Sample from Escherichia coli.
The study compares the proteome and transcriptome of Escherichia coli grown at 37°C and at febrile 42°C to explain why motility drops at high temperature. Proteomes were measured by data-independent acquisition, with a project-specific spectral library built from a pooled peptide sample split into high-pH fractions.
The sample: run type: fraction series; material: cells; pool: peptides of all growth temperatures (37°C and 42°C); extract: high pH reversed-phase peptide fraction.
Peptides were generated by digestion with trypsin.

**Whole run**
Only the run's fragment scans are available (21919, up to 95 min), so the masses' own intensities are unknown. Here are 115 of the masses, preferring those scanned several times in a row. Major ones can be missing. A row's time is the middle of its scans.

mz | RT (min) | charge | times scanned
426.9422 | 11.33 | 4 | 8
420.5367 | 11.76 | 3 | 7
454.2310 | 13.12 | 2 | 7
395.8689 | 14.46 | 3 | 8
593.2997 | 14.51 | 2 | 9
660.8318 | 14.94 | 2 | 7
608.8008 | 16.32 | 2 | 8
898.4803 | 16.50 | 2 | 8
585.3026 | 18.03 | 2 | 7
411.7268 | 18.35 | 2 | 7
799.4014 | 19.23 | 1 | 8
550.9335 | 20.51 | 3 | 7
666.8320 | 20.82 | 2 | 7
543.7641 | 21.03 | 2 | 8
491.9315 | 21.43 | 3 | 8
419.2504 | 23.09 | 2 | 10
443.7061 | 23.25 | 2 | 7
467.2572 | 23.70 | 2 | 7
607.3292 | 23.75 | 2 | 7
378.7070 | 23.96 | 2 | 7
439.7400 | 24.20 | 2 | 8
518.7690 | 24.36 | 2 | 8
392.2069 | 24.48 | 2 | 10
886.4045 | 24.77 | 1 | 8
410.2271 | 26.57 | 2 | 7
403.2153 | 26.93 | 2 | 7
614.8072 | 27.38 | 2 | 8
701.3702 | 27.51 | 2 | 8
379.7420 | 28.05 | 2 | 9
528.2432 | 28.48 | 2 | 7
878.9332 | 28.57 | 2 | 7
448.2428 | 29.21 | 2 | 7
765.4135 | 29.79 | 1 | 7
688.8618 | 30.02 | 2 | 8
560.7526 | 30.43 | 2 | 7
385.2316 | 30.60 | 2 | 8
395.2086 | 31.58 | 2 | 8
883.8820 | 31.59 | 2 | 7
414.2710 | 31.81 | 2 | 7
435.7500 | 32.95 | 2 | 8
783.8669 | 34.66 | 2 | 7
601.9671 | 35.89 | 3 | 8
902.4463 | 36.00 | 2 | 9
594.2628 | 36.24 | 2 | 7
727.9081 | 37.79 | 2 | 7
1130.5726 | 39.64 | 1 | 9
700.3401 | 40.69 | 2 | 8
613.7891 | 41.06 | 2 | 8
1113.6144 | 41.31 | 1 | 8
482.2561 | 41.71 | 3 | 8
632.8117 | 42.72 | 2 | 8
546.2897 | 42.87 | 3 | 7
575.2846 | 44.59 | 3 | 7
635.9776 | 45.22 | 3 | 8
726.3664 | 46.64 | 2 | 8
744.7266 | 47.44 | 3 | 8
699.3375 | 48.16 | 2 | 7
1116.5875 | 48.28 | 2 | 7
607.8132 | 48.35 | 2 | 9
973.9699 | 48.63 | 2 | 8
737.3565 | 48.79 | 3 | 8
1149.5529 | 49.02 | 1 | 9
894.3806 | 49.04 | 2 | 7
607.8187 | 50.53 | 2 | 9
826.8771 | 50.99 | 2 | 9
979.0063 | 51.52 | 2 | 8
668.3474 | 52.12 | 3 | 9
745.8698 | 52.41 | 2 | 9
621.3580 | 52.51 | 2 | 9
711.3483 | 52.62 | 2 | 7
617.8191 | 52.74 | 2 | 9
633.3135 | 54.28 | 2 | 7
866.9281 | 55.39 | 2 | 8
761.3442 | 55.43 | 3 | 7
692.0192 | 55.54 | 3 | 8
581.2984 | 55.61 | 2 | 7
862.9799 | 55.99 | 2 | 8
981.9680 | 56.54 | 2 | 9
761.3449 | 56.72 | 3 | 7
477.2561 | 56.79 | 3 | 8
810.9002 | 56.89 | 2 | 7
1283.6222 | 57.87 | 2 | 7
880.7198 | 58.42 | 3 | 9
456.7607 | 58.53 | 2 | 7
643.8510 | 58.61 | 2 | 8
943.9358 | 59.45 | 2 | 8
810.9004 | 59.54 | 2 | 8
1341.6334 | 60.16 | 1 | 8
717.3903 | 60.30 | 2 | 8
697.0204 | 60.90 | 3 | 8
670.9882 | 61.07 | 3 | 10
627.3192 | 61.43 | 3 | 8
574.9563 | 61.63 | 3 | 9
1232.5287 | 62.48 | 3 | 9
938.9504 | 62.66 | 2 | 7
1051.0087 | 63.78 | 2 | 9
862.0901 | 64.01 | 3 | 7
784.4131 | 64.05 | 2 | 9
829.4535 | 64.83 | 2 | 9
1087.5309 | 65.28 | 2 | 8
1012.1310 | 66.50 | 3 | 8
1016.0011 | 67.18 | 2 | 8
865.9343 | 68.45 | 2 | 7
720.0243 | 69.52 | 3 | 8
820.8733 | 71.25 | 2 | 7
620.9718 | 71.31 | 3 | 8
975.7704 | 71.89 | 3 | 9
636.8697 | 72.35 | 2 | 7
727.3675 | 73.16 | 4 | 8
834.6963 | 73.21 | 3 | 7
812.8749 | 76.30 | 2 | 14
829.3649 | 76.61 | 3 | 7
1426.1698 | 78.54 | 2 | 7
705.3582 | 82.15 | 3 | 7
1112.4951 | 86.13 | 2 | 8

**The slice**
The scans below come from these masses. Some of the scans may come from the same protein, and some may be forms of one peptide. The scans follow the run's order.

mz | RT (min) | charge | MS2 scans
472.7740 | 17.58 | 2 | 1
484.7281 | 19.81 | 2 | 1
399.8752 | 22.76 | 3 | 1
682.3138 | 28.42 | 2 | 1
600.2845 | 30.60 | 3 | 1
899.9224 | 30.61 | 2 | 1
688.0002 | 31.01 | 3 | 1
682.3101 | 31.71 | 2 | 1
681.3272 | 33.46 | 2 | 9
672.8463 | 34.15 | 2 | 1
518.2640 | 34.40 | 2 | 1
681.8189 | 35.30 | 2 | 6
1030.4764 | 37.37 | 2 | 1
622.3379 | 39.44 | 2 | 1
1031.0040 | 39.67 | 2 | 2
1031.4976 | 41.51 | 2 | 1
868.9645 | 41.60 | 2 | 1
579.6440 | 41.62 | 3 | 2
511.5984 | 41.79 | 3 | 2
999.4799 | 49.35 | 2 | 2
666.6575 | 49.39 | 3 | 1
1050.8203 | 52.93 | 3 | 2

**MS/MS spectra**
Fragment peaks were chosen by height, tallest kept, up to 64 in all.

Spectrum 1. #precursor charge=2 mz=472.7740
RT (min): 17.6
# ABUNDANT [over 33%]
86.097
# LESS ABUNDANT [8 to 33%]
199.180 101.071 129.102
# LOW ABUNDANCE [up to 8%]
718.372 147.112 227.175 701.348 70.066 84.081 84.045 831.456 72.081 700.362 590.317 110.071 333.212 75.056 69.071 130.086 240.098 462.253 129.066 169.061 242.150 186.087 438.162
Interpreted peaks: y1 (147.112) | y3 (333.212) | y4 (462.253) | y5 (590.317) | y6 (718.372) | y7 (831.456) | b2 (227.175) | y1-H2O (129.102) | y1-NH3 (130.086) | y6-H2O (700.362) | y6-NH3 (701.348) | a2 (199.180) | int. LQ (242.150) | imm V (72.081) | imm E-H2O (84.045) | imm K-NH3 (84.081) | imm L/I (86.097) | imm Q (101.071)
Best match: ILQQESVK 0.99
Source protein: Uncharacterized protein YdcH (ydcH, P0ACW6)

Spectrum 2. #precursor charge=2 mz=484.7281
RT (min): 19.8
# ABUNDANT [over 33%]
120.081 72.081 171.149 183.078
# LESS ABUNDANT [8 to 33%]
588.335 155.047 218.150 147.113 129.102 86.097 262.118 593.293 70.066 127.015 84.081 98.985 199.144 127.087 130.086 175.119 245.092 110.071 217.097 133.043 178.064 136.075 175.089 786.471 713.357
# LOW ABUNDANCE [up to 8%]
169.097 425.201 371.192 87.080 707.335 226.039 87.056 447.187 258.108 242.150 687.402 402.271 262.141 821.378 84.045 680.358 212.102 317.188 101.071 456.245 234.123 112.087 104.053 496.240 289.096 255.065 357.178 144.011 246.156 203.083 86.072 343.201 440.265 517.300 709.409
Interpreted peaks: y1 (147.113) | y2 (262.141) | y3 (425.201) | y4 (496.240) | y5 (593.293) | y6 (707.335) | y7 (821.378) | b2 (262.118) | y1-H2O (129.102) | y1-NH3 (130.086) | b2-NH3 (245.092) | a2 (234.123) | int. PAYD (447.187) | imm P (70.066) | imm K-NH3 (84.081) | imm N (87.056) | imm F (120.081) | imm Y (136.075)
Best match: FNNPAYDK 0.99
Source protein: Periplasmic murein peptide-binding protein MppA (mppA, P77348)

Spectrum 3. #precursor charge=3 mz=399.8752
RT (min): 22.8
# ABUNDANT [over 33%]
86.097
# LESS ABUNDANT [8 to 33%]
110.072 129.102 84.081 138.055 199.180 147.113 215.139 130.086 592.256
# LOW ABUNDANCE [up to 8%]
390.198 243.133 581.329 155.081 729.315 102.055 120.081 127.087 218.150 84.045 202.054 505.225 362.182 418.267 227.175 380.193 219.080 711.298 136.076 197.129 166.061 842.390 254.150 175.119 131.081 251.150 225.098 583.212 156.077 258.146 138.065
Interpreted peaks: y1 (147.113) | y4 (390.198) | y5 (505.225) | y6 (592.256) | y7 (729.315) | y10³⁺ (362.182) | b2 (227.175) | y1-H2O (129.102) | y1-NH3 (130.086) | y2-H2O (258.146) | y7-H2O (711.298) | a2 (199.180) | int. LE-CO (215.139) | int. HS (225.098) | int. LE (243.133) | int. IH (251.150) | int. EIH (380.193) | imm E-H2O (84.045) | imm K-NH3 (84.081) | imm L/I (86.097) | imm E (102.055) | imm H (110.072)
Best match: LLEIHSN[Deamidated]GGEK 0.99
Source protein: RNA polymerase-associated protein RapA (rapA, P60241)

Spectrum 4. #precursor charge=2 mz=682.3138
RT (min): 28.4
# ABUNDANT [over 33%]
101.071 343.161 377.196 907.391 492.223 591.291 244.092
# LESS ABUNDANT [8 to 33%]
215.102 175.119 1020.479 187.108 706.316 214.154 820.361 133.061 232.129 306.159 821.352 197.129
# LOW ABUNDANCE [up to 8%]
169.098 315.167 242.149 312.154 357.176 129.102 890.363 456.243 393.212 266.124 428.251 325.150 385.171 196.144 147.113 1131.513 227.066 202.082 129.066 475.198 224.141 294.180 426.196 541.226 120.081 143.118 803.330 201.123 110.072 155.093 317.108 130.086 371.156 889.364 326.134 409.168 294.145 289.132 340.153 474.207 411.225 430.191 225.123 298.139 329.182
Interpreted peaks: y1 (175.119) | y2 (306.159) | y3 (377.196) | y4 (492.223) | y5 (591.291) | y6 (706.316) | y7 (820.361) | y8 (907.391) | y9 (1020.479) | b2 (215.102) | b3 (343.161) | b4 (456.243) | y2-NH3 (289.132) | y4-NH3 (475.198) | y7-NH3 (803.330) | y8-NH3 (890.363) | y10-NH3 (1131.513) | b3-H2O (325.150) | b3-NH3 (326.134) | a2 (187.108) | a3 (315.167) | a4 (428.251) | int. LS (201.123) | int. SN (202.082) | int. QL-CO (214.154) | int. QL (242.149) | int. DQ (244.092) | int. SND (317.108) | int. QLS (329.182) | int. DQL (357.176) | int. LSND (430.191) | imm Q (101.071)
Best match: VDQLSNDVN[Deamidated]AMR via the M+1 peak 0.90
Source protein: Major outer membrane lipoprotein Lpp (lpp, P69778)

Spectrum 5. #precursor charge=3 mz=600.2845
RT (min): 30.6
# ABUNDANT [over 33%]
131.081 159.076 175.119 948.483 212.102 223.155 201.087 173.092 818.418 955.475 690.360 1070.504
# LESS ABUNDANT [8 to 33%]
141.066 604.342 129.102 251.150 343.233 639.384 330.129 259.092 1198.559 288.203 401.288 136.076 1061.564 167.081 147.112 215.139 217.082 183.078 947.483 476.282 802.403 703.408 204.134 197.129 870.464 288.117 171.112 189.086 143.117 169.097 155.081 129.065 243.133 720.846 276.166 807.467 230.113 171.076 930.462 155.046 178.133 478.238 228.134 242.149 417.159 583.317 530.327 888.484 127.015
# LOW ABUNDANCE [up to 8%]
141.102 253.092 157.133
Interpreted peaks: y1 (175.119) | y2 (288.203) | y3 (401.288) | y4 (530.327) | y5 (690.360) | y6 (818.418) | y7 (955.475) | y7²⁺ (478.238) | y8 (1070.504) | y9 (1198.559) | y11²⁺ (720.846) | b2 (159.076) | b3 (230.113) | b2-H2O (141.066) | b3-H2O (212.102) | a2 (131.081) | int. AE-CO (173.092) | int. AE-H2O (183.078) | int. AE (201.087) | int. EI-CO (215.139) | int. IQ (242.149) | int. EI (243.133) | int. DH (253.092) | int. EE (259.092) | int. SAE (288.117) | int. AEE (330.129) | int. SAEE (417.159)
Best match: ASAEEIQDHQC[Carbamidomethyl]EILR 0.99
Source protein: CDP-diacylglycerol pyrophosphatase (cdh, Q8X7A5)

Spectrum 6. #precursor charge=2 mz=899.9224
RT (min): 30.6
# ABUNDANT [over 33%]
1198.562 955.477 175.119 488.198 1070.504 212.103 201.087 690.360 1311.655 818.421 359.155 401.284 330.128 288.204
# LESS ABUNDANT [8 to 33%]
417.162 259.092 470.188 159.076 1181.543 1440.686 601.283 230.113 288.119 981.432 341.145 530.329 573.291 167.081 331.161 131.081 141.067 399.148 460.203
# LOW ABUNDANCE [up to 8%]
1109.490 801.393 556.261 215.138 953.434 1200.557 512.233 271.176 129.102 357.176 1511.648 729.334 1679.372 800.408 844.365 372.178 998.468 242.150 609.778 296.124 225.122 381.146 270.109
The same neutral mass as scan 5, in a different charge state and at about the same time. Shared peaks include that scan's y2, y3, y4, y5, y6, y7, y8 and y9.
Interpreted peaks: y1 (175.119) | y2 (288.204) | y3 (401.284) | y4 (530.329) | y5 (690.360) | y6 (818.421) | y7 (955.477) | y8 (1070.504) | y9 (1198.562) | y10 (1311.655) | y11 (1440.686) | b2 (159.076) | b3 (230.113) | b4 (359.155) | b5 (488.198) | b6 (601.283) | b7 (729.334) | b8 (844.365) | b9 (981.432) | b10 (1109.490) | b13 (1511.648) | y2-NH3 (271.176) | y6-H2O (800.408) | y6-NH3 (801.393) | y9-NH3 (1181.543) | b2-H2O (141.067) | b3-H2O (212.103) | b4-H2O (341.145) | b5-H2O (470.188) | a2 (131.081) | a4 (331.161) | a5 (460.203) | a6 (573.291) | a9 (953.434) | int. AE (201.087) | int. IQ (242.150) | int. EE (259.092) | int. SAE-H2O (270.109) | int. SAE (288.119) | int. AEE (330.128) | int. IQD (357.176) | int. EEI (372.178) | int. SAEE (417.162)
Best match: ASAEEIQDHQC[Carbamidomethyl]EILR 0.99
Source protein: CDP-diacylglycerol pyrophosphatase (cdh, Q8X7A5)

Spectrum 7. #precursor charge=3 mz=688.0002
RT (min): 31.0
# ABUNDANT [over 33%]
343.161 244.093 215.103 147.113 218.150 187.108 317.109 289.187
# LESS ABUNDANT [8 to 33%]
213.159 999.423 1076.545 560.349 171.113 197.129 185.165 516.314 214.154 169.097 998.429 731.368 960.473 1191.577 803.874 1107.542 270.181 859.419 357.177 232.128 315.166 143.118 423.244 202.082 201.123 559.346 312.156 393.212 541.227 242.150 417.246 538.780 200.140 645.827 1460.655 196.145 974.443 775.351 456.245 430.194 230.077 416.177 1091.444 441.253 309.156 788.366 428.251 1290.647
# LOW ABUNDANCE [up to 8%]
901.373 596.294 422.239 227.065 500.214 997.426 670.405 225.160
Interpreted peaks: y1 (147.113) | y2 (218.150) | y3 (289.187) | y4 (417.246) | y5 (516.314) | y10 (1076.545) | y10²⁺ (538.780) | y11 (1191.577) | y11²⁺ (596.294) | y12 (1290.647) | y12²⁺ (645.827) | y15²⁺ (803.874) | b2 (215.103) | b3 (343.161) | b4 (456.245) | y2-H2O (200.140) | y2-NH3 (201.123) | a2 (187.108) | a3 (315.166) | a4 (428.251) | int. SN (202.082) | int. QL-CO (214.154) | int. ND (230.077) | int. QL (242.150) | int. DQ (244.093) | int. SND (317.109) | int. DQL (357.177) | int. SNDV (416.177) | int. LSND (430.194)
Best match: VDQLSNDVN[Deamidated]AMRSDVQAAK 0.99
Source protein: Major outer membrane lipoprotein Lpp (lpp, P69778)

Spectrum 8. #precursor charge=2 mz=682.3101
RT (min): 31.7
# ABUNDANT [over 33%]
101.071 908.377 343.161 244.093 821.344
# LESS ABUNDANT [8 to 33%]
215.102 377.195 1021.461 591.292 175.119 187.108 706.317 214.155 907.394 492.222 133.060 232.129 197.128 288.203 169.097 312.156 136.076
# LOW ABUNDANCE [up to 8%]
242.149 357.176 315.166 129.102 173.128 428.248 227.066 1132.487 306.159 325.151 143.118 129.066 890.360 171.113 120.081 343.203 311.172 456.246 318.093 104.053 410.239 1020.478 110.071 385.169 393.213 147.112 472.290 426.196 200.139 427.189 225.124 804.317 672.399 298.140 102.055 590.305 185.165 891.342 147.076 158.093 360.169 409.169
Relative to scan 7, the neutral mass is about 698.37 Da lighter. The peaks in common include that scan's b2, b3 and b4.
Interpreted peaks: y1 (175.119) | y2 (306.159) | y3 (377.195) | y4 (492.222) | y5 (591.292) | y6 (706.317) | y7 (821.344) | y8 (908.377) | y9 (1021.461) | b2 (215.102) | b3 (343.161) | b4 (456.246) | y1-NH3 (158.093) | y3-NH3 (360.169) | y7-NH3 (804.317) | y8-H2O (890.360) | y8-NH3 (891.342) | y10-NH3 (1132.487) | b3-H2O (325.151) | a2 (187.108) | a3 (315.166) | a4 (428.248) | int. QL-CO (214.155) | int. QL (242.149) | int. DQ (244.093) | int. SN[Deamidated]D (318.093) | int. DQL (357.176) | imm Q (101.071) | imm M (104.053)
Best match: VDQLSN[Deamidated]DVN[Deamidated]AMR 0.99
Source protein: Major outer membrane lipoprotein Lpp (lpp, P69778)

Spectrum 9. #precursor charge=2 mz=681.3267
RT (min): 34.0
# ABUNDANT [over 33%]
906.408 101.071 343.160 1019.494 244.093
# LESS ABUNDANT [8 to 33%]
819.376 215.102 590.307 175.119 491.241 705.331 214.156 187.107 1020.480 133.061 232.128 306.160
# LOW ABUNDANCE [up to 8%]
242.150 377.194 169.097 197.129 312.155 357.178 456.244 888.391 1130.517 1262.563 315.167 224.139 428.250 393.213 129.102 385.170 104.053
Relative to scan 8, this peptide measures about 1.97 Da lighter. Recurring here: that scan's b2, b3, b4, y1, y2 and y3. Moved by the same mass: scan 8's y7 to 819.376, y8 to 906.408, y9 to 1019.494.
Interpreted peaks: y1 (175.119) | y2 (306.160) | y3 (377.194) | y4 (491.241) | y5 (590.307) | y6 (705.331) | y7 (819.376) | y8 (906.408) | y9 (1019.494) | b2 (215.102) | b3 (343.160) | b4 (456.244) | y8-H2O (888.391) | y10-NH3 (1130.517) | a2 (187.107) | a3 (315.167) | a4 (428.250) | int. QL-CO (214.156) | int. QL (242.150) | int. DQ (244.093) | int. DQL (357.178) | imm Q (101.071) | imm M (104.053)
Best match: VDQLSNDVNAMR 0.99
Source protein: Major outer membrane lipoprotein Lpp (lpp, P69778)

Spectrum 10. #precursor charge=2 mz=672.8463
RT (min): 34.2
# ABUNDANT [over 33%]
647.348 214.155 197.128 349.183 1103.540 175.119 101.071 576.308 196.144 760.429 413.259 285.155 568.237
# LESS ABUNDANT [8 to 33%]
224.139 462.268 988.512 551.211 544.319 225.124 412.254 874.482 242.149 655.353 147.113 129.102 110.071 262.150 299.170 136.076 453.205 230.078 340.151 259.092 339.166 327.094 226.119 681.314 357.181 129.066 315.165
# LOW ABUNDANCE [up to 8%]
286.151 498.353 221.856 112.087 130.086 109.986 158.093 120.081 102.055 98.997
Interpreted peaks: y1 (175.119) | y2 (262.150) | y3 (349.183) | y4 (462.268) | y5 (576.308) | y6 (647.348) | y7 (760.429) | y8 (874.482) | y9 (988.512) | y10 (1103.540) | b2 (242.149) | b3 (357.181) | y1-NH3 (158.093) | b2-H2O (224.139) | b2-NH3 (225.124) | b3-H2O (339.166) | b3-NH3 (340.151) | b4-H2O (453.205) | b5-NH3 (568.237) | b6-NH3 (681.314) | a1 (101.071) | a2 (214.155) | int. DN (230.078) | int. NLA (299.170) | int. NIS (315.165) | int. LANI (412.254) | imm R-NH3 (112.087)
Best match: QLDNNLANISSR 0.99
Source protein: CDP-diacylglycerol pyrophosphatase (cdh, Q8X7A5)

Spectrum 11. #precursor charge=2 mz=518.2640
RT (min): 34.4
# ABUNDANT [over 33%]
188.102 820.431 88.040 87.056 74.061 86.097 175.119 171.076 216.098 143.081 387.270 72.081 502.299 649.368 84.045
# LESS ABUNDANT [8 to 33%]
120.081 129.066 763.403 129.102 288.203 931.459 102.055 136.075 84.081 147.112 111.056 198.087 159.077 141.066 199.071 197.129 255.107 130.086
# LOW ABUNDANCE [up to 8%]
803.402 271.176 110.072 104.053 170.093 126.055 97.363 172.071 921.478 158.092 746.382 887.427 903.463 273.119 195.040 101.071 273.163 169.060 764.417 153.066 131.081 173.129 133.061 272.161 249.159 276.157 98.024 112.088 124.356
Interpreted peaks: y1 (175.119) | y2 (288.203) | y3 (387.270) | y4 (502.299) | y5 (649.368) | y6 (763.403) | y7 (820.431) | y8 (921.478) | b2 (216.098) | b3 (273.119) | y1-NH3 (158.092) | y2-NH3 (271.176) | y6-NH3 (746.382) | y7-NH3 (803.402) | y8-H2O (903.463) | b2-H2O (198.087) | b2-NH3 (199.071) | b3-H2O (255.107) | a1 (87.056) | a2 (188.102) | int. TG-CO (131.081) | int. TG-H2O (141.066) | int. TG (159.077) | int. GN (172.071) | imm V (72.081) | imm T (74.061) | imm L/I (86.097) | imm D (88.040) | imm R-NH3 (112.088) | imm F (120.081)
Best match: NTGNFDVIR 0.99
Source protein: Periplasmic murein peptide-binding protein MppA (mppA, P77348)

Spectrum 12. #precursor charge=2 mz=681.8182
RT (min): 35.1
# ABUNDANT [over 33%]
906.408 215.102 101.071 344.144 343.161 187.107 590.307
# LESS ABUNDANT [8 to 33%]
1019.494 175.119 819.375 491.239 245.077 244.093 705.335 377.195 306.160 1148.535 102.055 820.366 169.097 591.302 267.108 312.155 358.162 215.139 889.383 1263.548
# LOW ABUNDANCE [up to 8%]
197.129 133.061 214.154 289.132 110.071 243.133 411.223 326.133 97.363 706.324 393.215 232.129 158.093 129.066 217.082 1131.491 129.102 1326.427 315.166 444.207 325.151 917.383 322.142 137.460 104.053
Relative to scan 8, this peptide measures about 0.98 Da lighter. The peaks in common include that scan's b2, y1, y2 and y3. Moved by the same mass: that scan's y4 to 491.239, y5 to 590.307, y6 to 705.335.
Interpreted peaks: y1 (175.119) | y2 (306.160) | y3 (377.195) | y4 (491.239) | y5 (590.307) | y6 (705.335) | y7 (819.375) | y8 (906.408) | y9 (1019.494) | y10 (1148.535) | b2 (215.102) | b3 (344.144) | y1-NH3 (158.093) | y2-NH3 (289.132) | y8-NH3 (889.383) | b3-H2O (326.133) | a2 (187.107) | int. Q[Deamidated]L-CO (215.139) | int. DQ[Deamidated]-CO (217.082) | int. Q[Deamidated]L (243.133) | int. DQ[Deamidated] (245.077) | int. LSN (315.166) | int. DQ[Deamidated]L (358.162) | int. Q[Deamidated]LSN (444.207) | imm M (104.053)
Best match: VDQ[Deamidated]LSNDVNAMR 0.99
Source protein: Major outer membrane lipoprotein Lpp (lpp, P69778)

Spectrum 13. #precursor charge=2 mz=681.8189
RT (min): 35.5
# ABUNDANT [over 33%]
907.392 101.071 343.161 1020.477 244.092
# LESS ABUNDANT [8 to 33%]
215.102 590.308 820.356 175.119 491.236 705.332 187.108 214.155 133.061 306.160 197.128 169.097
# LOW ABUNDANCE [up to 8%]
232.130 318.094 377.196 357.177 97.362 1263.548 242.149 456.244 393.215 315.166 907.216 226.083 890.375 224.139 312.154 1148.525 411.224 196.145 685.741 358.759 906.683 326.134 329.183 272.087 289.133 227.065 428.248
Same precursor as scan 12 and at about the same time. A modification may sit on another residue here, which would move the fragments between the two sites. Shared peaks include that scan's b2, y1, y2, y3, y4, y5, y6 and y10.
Interpreted peaks: y1 (175.119) | y2 (306.160) | y3 (377.196) | y4 (491.236) | y5 (590.308) | y6 (705.332) | y7 (820.356) | y8 (907.392) | y9 (1020.477) | y10 (1148.525) | y11 (1263.548) | b2 (215.102) | b3 (343.161) | b4 (456.244) | y2-NH3 (289.133) | y8-NH3 (890.375) | b3-NH3 (326.134) | a2 (187.108) | a3 (315.166) | a4 (428.248) | int. QL-CO (214.155) | int. QL (242.149) | int. DQ (244.092) | int. SN[Deamidated]D (318.094) | int. QLS (329.183) | int. DQL (357.177) | imm Q (101.071)
Best match: VDQLSN[Deamidated]DVNAMR 0.99
Source protein: Major outer membrane lipoprotein Lpp (lpp, P69778)

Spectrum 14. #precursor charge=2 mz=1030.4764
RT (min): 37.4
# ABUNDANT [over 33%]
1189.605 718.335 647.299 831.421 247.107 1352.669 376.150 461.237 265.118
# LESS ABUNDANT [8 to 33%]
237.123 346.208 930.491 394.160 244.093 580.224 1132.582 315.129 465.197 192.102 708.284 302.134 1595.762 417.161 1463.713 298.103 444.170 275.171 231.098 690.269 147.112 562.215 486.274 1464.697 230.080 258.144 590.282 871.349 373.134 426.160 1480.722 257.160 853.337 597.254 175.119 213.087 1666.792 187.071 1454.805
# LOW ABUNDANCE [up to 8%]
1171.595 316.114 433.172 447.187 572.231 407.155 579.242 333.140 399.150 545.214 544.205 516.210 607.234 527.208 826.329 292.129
Interpreted peaks: y1 (147.112) | y2 (275.171) | y3 (346.208) | y4 (461.237) | y5 (590.282) | y6 (647.299) | y7 (718.335) | y8 (831.421) | y9 (930.491) | y11 (1132.582) | y12 (1189.605) | y13 (1352.669) | y14 (1480.722) | y15 (1595.762) | y16 (1666.792) | b2 (265.118) | b3 (394.160) | b4 (465.197) | b5 (580.224) | b6 (708.284) | b7 (871.349) | y2-H2O (257.160) | y2-NH3 (258.144) | y12-H2O (1171.595) | y14-NH3 (1463.713) | b2-H2O (247.107) | b3-H2O (376.150) | b4-H2O (447.187) | b5-H2O (562.215) | b6-H2O (690.269) | b7-H2O (853.337) | a2 (237.123) | int. AD (187.071) | int. TE-H2O (213.087) | int. TE (231.098) | int. DQ (244.093) | int. QY (292.129) | int. EAD-H2O (298.103) | int. TEA (302.134) | int. ADQ (315.129) | int. EAD (316.114) | int. AGED (373.134) | int. DQY (407.155) | int. TEAD (417.161) | int. EADQ (444.170)
Best match: YTEADQYGTTVIAGEDAQK 0.99
Source protein: Putative HNH nuclease YajD (yajD, P0AAQ4)

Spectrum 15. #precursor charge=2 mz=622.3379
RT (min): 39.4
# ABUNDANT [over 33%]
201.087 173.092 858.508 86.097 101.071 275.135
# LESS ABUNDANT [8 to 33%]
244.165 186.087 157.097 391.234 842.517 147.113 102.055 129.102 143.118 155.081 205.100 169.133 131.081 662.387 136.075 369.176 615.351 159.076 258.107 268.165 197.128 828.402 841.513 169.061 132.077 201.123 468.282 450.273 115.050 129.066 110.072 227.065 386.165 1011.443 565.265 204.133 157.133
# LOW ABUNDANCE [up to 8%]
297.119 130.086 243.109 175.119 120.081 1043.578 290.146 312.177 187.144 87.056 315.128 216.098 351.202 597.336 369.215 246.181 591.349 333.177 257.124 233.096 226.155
Interpreted peaks: y1 (147.113) | y2 (244.165) | y3 (391.234) | y5 (591.349) | y6 (662.387) | y8 (858.508) | y10 (1043.578) | b2 (201.087) | b3 (258.107) | b4 (386.165) | y1-H2O (129.102) | y1-NH3 (130.086) | y2-H2O (226.155) | b6-NH3 (565.265) | a2 (173.092) | int. PVA (268.165) | int. EGQ-H2O (297.119) | int. EGQ (315.128) | int. PVAT (369.215) | int. PVATV (468.282) | int. PVATVF (615.351) | imm Q (101.071) | imm E (102.055) | imm F (120.081)
Best match: AEGQPVATVFPK 0.99
Source protein: Bifunctional polyhydroxybutyrate synthase / ABC transporter periplasmic binding protein (ydcS, P76108)

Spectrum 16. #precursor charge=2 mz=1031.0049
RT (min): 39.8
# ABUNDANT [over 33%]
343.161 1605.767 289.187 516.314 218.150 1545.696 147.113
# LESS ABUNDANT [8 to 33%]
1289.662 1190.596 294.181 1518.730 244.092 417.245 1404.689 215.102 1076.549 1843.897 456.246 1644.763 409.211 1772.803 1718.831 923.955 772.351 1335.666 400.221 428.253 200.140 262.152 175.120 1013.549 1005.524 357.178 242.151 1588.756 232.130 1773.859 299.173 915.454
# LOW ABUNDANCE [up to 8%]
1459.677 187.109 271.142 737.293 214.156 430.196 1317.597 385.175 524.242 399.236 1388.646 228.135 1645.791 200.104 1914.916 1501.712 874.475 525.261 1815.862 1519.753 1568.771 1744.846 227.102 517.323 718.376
Relative to scan 7, the neutral mass is about 0.98 Da lighter. The peaks in common include that scan's b3, b4, y1, y2, y3, y4, y5 and y10. Shifted by that mass: that scan's y11 to 1190.596, y12 to 1289.662.
Interpreted peaks: y1 (147.113) | y2 (218.150) | y3 (289.187) | y4 (417.245) | y5 (516.314) | y7 (718.376) | y8 (874.475) | y10 (1076.549) | y11 (1190.596) | y12 (1289.662) | y13 (1404.689) | y14 (1518.730) | y15 (1605.767) | y17²⁺ (923.955) | b2 (215.102) | b3 (343.161) | b4 (456.246) | b7 (772.351) | b14 (1545.696) | b15 (1644.763) | y2-H2O (200.140) | y4-H2O (399.236) | y4-NH3 (400.221) | y14-NH3 (1501.712) | b5-H2O (525.261) | a2 (187.109) | a4 (428.253) | int. QA (200.104) | int. QL-CO (214.156) | int. VQ (228.135) | int. QL (242.151) | int. DQ (244.092) | int. QAA (271.142) | int. VQA (299.173) | int. DQL (357.178) | int. LSND (430.196)
Best match: VDQLSNDVNAMRSDVQAAK 0.99
Source protein: Major outer membrane lipoprotein Lpp (lpp, P69778)

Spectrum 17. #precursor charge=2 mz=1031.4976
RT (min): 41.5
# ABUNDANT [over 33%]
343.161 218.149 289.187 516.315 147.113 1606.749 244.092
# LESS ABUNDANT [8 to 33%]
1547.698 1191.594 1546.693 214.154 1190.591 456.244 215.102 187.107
Same neutral mass as scan 7, at another charge, but 11 min later. A modification may sit on another residue here, which would move the fragments between the two sites. Shared peaks include that scan's b2, b3, b4, y1, y2, y3 and y5.
Interpreted peaks: y1 (147.113) | y2 (218.149) | y3 (289.187) | y5 (516.315) | y11 (1190.591) | y15 (1606.749) | b2 (215.102) | b3 (343.161) | b4 (456.244) | b14 (1546.693) | a2 (187.107) | int. DQ (244.092) | y11 M+1 (1191.594) | b14 M+1 (1547.698)
Best match: VDQLSN[Deamidated]DVNAMRSDVQAAK 0.75; VDQLSNDVN[Deamidated]AMRSDVQAAK 0.10
These differ only in where the modification sits.
Source protein: Major outer membrane lipoprotein Lpp (lpp, P69778), if the peptide is right

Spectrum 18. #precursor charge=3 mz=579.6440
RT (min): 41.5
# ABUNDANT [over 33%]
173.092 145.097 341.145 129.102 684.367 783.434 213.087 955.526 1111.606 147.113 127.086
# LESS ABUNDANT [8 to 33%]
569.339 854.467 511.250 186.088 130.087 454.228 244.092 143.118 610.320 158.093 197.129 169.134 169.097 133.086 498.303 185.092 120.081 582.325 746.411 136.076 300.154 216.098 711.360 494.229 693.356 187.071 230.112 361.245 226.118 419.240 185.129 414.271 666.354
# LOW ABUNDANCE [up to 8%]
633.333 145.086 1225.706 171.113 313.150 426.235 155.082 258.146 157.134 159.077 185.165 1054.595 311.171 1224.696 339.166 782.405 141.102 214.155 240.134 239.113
Interpreted peaks: y1 (147.113) | y3 (361.245) | y4 (498.303) | y5 (569.339) | y6 (684.367) | y7 (783.434) | y8 (854.467) | y9 (955.526) | y10 (1054.595) | y11 (1111.606) | y12 (1224.696) | b2 (173.092) | b8 (782.405) | y1-H2O (129.102) | y1-NH3 (130.087) | y6-H2O (666.354) | b2-H2O (155.082) | a2 (145.097) | int. LG-CO (143.118) | int. DA-CO (159.077) | int. LG (171.113) | int. PD-CO (185.092) | int. DA (187.071) | int. PD (213.087) | int. DQ-CO (216.098) | int. HT (239.113) | int. GVT-H2O (240.134) | int. DQ (244.092) | int. GVT (258.146) | int. PDQ (341.145) | int. PDQL (454.228) | int. PDQLG (511.250) | int. PDQLGV (610.320) | y12 M+1 (1225.706)
Best match: ATPDQLGVTAVDAHTLK 0.99
Source protein: Periplasmic murein peptide-binding protein MppA (mppA, P77348)

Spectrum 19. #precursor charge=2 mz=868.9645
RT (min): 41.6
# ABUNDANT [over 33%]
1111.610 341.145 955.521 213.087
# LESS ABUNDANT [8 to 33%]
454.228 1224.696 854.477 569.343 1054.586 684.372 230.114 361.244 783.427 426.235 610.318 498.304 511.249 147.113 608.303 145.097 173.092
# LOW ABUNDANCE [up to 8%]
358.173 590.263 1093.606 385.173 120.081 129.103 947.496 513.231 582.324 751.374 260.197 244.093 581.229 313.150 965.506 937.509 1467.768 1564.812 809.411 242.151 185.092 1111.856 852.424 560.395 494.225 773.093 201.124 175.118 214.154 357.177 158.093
Same neutral mass as scan 18, in a different charge state and at about the same time. Shared peaks include scan 18's y4, y5, y6, y8, y9, y10, y11 and y12.
Interpreted peaks: y1 (147.113) | y2 (260.197) | y3 (361.244) | y4 (498.304) | y5 (569.343) | y6 (684.372) | y8 (854.477) | y9 (955.521) | y10 (1054.586) | y11 (1111.610) | y12 (1224.696) | y14 (1467.768) | b2 (173.092) | b4 (385.173) | b5 (513.231) | y1-H2O (129.103) | y9-H2O (937.509) | y11-H2O (1093.606) | b6-H2O (608.303) | a2 (145.097) | a3 (242.151) | a4 (357.177) | int. PD-CO (185.092) | int. VT (201.124) | int. PD (213.087) | int. DQ (244.093) | int. PDQ (341.145) | int. PDQL (454.228) | int. PDQLG (511.249) | int. PDQLGV (610.318)
Best match: ATPDQLGVTAVDAHTLK 0.99
Source protein: Periplasmic murein peptide-binding protein MppA (mppA, P77348)

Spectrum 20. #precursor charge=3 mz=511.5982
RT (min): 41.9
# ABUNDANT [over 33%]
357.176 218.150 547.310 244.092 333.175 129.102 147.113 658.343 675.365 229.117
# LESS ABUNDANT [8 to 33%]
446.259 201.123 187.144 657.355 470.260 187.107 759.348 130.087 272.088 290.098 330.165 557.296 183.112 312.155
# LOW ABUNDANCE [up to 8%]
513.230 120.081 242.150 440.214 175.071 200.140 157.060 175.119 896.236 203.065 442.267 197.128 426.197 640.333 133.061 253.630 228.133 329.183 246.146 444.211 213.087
Interpreted peaks: y1 (147.113) | y2 (218.150) | y3 (333.175) | y4 (446.259) | y5 (547.310) | y6 (675.365) | b2 (229.117) | b3 (357.176) | b4 (470.260) | b5 (557.296) | b7 (759.348) | y1-H2O (129.102) | y1-NH3 (130.087) | y2-H2O (200.140) | y6-H2O (657.355) | y6-NH3 (658.343) | a2 (201.123) | a3 (329.183) | a4 (442.267) | int. SS-H2O (157.060) | int. SS (175.071) | int. SD (203.065) | int. VQ (228.133) | int. QL (242.150) | int. DQ (244.092) | int. SSD-H2O (272.088) | int. SSD (290.098) | int. TLN[Deamidated]-H2O (312.155) | int. TLN[Deamidated] (330.165) | int. DQLS (444.211)
Best match: IDQLSSDVQTLN[Deamidated]AK 0.99
Source protein: Major outer membrane lipoprotein Lpp (lpp, P69778)

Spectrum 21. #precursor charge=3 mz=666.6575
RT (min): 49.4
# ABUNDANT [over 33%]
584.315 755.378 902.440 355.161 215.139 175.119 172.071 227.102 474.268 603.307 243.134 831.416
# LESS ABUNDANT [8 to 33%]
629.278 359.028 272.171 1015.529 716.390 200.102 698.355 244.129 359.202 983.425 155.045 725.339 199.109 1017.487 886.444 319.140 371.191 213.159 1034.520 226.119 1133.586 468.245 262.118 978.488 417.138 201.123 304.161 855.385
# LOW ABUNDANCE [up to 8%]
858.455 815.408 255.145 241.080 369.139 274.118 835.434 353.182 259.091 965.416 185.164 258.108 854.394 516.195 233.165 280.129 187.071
Interpreted peaks: y1 (175.119) | y2 (272.171) | y3 (359.202) | y5 (584.315) | y6 (698.355) | y7 (755.378) | y8 (902.440) | y9 (1015.529) | b2 (243.134) | b6 (629.278) | b9 (983.425) | y2-NH3 (255.145) | b9-H2O (965.416) | a2 (215.139) | int. GN (172.071) | int. EG (187.071) | int. PE-CO (199.109) | int. PQ (226.119) | int. PE (227.102) | int. EE-H2O (241.080) | int. EQ (258.108) | int. EE (259.091) | int. FGN (319.140) | int. EQL-H2O (353.182) | int. PEQ (355.161) | int. EQL (371.191) | int. PEQL (468.245)
Best match: IEEEGAPEQLFGNPQSPR 0.99
Source protein: Histidine/lysine/arginine/ornithine transport ATP-binding protein HisP (hisP, P07109)

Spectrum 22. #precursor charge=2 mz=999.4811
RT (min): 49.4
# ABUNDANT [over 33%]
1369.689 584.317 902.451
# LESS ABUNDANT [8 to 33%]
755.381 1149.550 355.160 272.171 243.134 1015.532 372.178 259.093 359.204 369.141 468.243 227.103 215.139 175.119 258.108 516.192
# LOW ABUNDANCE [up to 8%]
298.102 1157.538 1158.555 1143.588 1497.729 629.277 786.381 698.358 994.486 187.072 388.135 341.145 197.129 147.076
The same neutral mass as scan 21, at another charge and at about the same time. Shared peaks include that scan's y1, y2, y3, y5, y6, y7, y8 and y9.
Interpreted peaks: y1 (175.119) | y2 (272.171) | y3 (359.204) | y5 (584.317) | y6 (698.358) | y7 (755.381) | y8 (902.451) | y9 (1015.532) | y10 (1143.588) | y12 (1369.689) | y14 (1497.729) | b2 (243.134) | b3 (372.178) | b6 (629.277) | a2 (215.139) | int. EG (187.072) | int. PE (227.103) | int. EQ (258.108) | int. EE (259.093) | int. PEQ (355.160) | int. EEE (388.135) | int. PEQL (468.243)
Best match: IEEEGAPEQLFGNPQSPR 0.99
Source protein: Histidine/lysine/arginine/ornithine transport ATP-binding protein HisP (hisP, P07109)

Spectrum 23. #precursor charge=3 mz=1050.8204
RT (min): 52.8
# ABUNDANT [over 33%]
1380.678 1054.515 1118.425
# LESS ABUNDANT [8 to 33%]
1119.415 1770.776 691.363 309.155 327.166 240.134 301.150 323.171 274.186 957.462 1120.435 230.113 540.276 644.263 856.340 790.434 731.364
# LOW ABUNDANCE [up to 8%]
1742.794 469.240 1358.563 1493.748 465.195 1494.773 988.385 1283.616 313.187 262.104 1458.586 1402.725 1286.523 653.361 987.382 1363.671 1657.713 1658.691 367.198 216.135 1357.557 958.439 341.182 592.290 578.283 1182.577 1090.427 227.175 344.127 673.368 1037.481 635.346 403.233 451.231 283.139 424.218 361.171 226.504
Interpreted peaks: y2 (274.186) | y3 (403.233) | y7 (731.364) | y9 (957.462) | y10 (1054.515) | y11 (1182.577) | y12 (1283.616) | y13 (1380.678) | y14 (1493.748) | b6 (644.263) | b8 (856.340) | b9 (987.382) | b10 (1118.425) | b12 (1286.523) | b13 (1357.557) | b14 (1458.586) | b16 (1657.713) | b17 (1770.776) | y10-NH3 (1037.481) | y13-NH3 (1363.671) | a10 (1090.427) | int. TQ (230.113) | int. PAA (240.134) | int. ATQ-H2O (283.139) | int. ATQ (301.150) | int. PTQ-H2O (309.155) | int. QAL (313.187) | int. QPP (323.171) | int. PTQ (327.166) | int. PAAT (341.182) | int. PDM (344.127) | int. PTQP (424.218) | int. PAATQ (469.240) | int. PAATQA (540.276) | b9 M+1 (988.385)
Best match: AGDRDEPDMMPAATQALPTQPPEGAAEEVR 0.99
Source protein: Cell division protein DedD (dedD, P09549)

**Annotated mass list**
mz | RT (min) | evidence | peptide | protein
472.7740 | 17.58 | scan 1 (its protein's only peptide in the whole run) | ILQQESVK | ydcH (rests on one peptide)
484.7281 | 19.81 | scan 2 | FNNPAYDK | mppA
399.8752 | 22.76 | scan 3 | LLEIHSN[Deamidated]GGEK | rapA
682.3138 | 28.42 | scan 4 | VDQLSNDVN[Deamidated]AMR via the M+1 peak | lpp
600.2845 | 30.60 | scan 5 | ASAEEIQDHQC[Carbamidomethyl]EILR | cdh
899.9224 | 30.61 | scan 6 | ASAEEIQDHQC[Carbamidomethyl]EILR | cdh
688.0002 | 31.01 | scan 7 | VDQLSNDVN[Deamidated]AMRSDVQAAK | lpp
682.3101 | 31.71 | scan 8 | VDQLSN[Deamidated]DVN[Deamidated]AMR | lpp
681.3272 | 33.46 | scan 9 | VDQLSNDVNAMR | lpp
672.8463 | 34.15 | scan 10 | QLDNNLANISSR | cdh
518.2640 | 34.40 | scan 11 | NTGNFDVIR | mppA
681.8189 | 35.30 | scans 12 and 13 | VDQ[Deamidated]LSNDVNAMR | lpp
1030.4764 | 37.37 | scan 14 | YTEADQYGTTVIAGEDAQK | yajD
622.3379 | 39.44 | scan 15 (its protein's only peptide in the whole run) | AEGQPVATVFPK | ydcS (rests on one peptide)
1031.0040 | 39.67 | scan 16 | VDQLSNDVNAMRSDVQAAK | lpp
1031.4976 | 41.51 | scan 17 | VDQLSN[Deamidated]DVNAMRSDVQAAK (uncertain) | lpp, if the peptide is right
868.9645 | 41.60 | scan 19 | ATPDQLGVTAVDAHTLK | mppA
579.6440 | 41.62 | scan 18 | ATPDQLGVTAVDAHTLK | mppA
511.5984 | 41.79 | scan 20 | IDQLSSDVQTLN[Deamidated]AK | lpp
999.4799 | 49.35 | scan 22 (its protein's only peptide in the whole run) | IEEEGAPEQLFGNPQSPR | hisP (rests on one peptide)
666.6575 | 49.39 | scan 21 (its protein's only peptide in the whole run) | IEEEGAPEQLFGNPQSPR | hisP (rests on one peptide)
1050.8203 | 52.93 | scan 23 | AGDRDEPDMMPAATQALPTQPPEGAAEEVR | dedD

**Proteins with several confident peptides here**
- Scans 2, 11, 18 and 19: 3 peptides of Periplasmic murein peptide-binding protein MppA (mppA, P77348). These scans cover residues 151-167, 425-433 and 461-468 of its 537 residues.
- Scans 4, 7, 8, 9, 12, 13, 16 and 20: 3 peptides of Major outer membrane lipoprotein Lpp (lpp, P69778). These scans cover residues 27-59 of its 78 residues. Scan 17 may belong here too.
- Scans 5, 6 and 10: 2 peptides of CDP-diacylglycerol pyrophosphatase (cdh, Q8X7A5). These scans cover residues 153-164 and 237-251 of its 251 residues.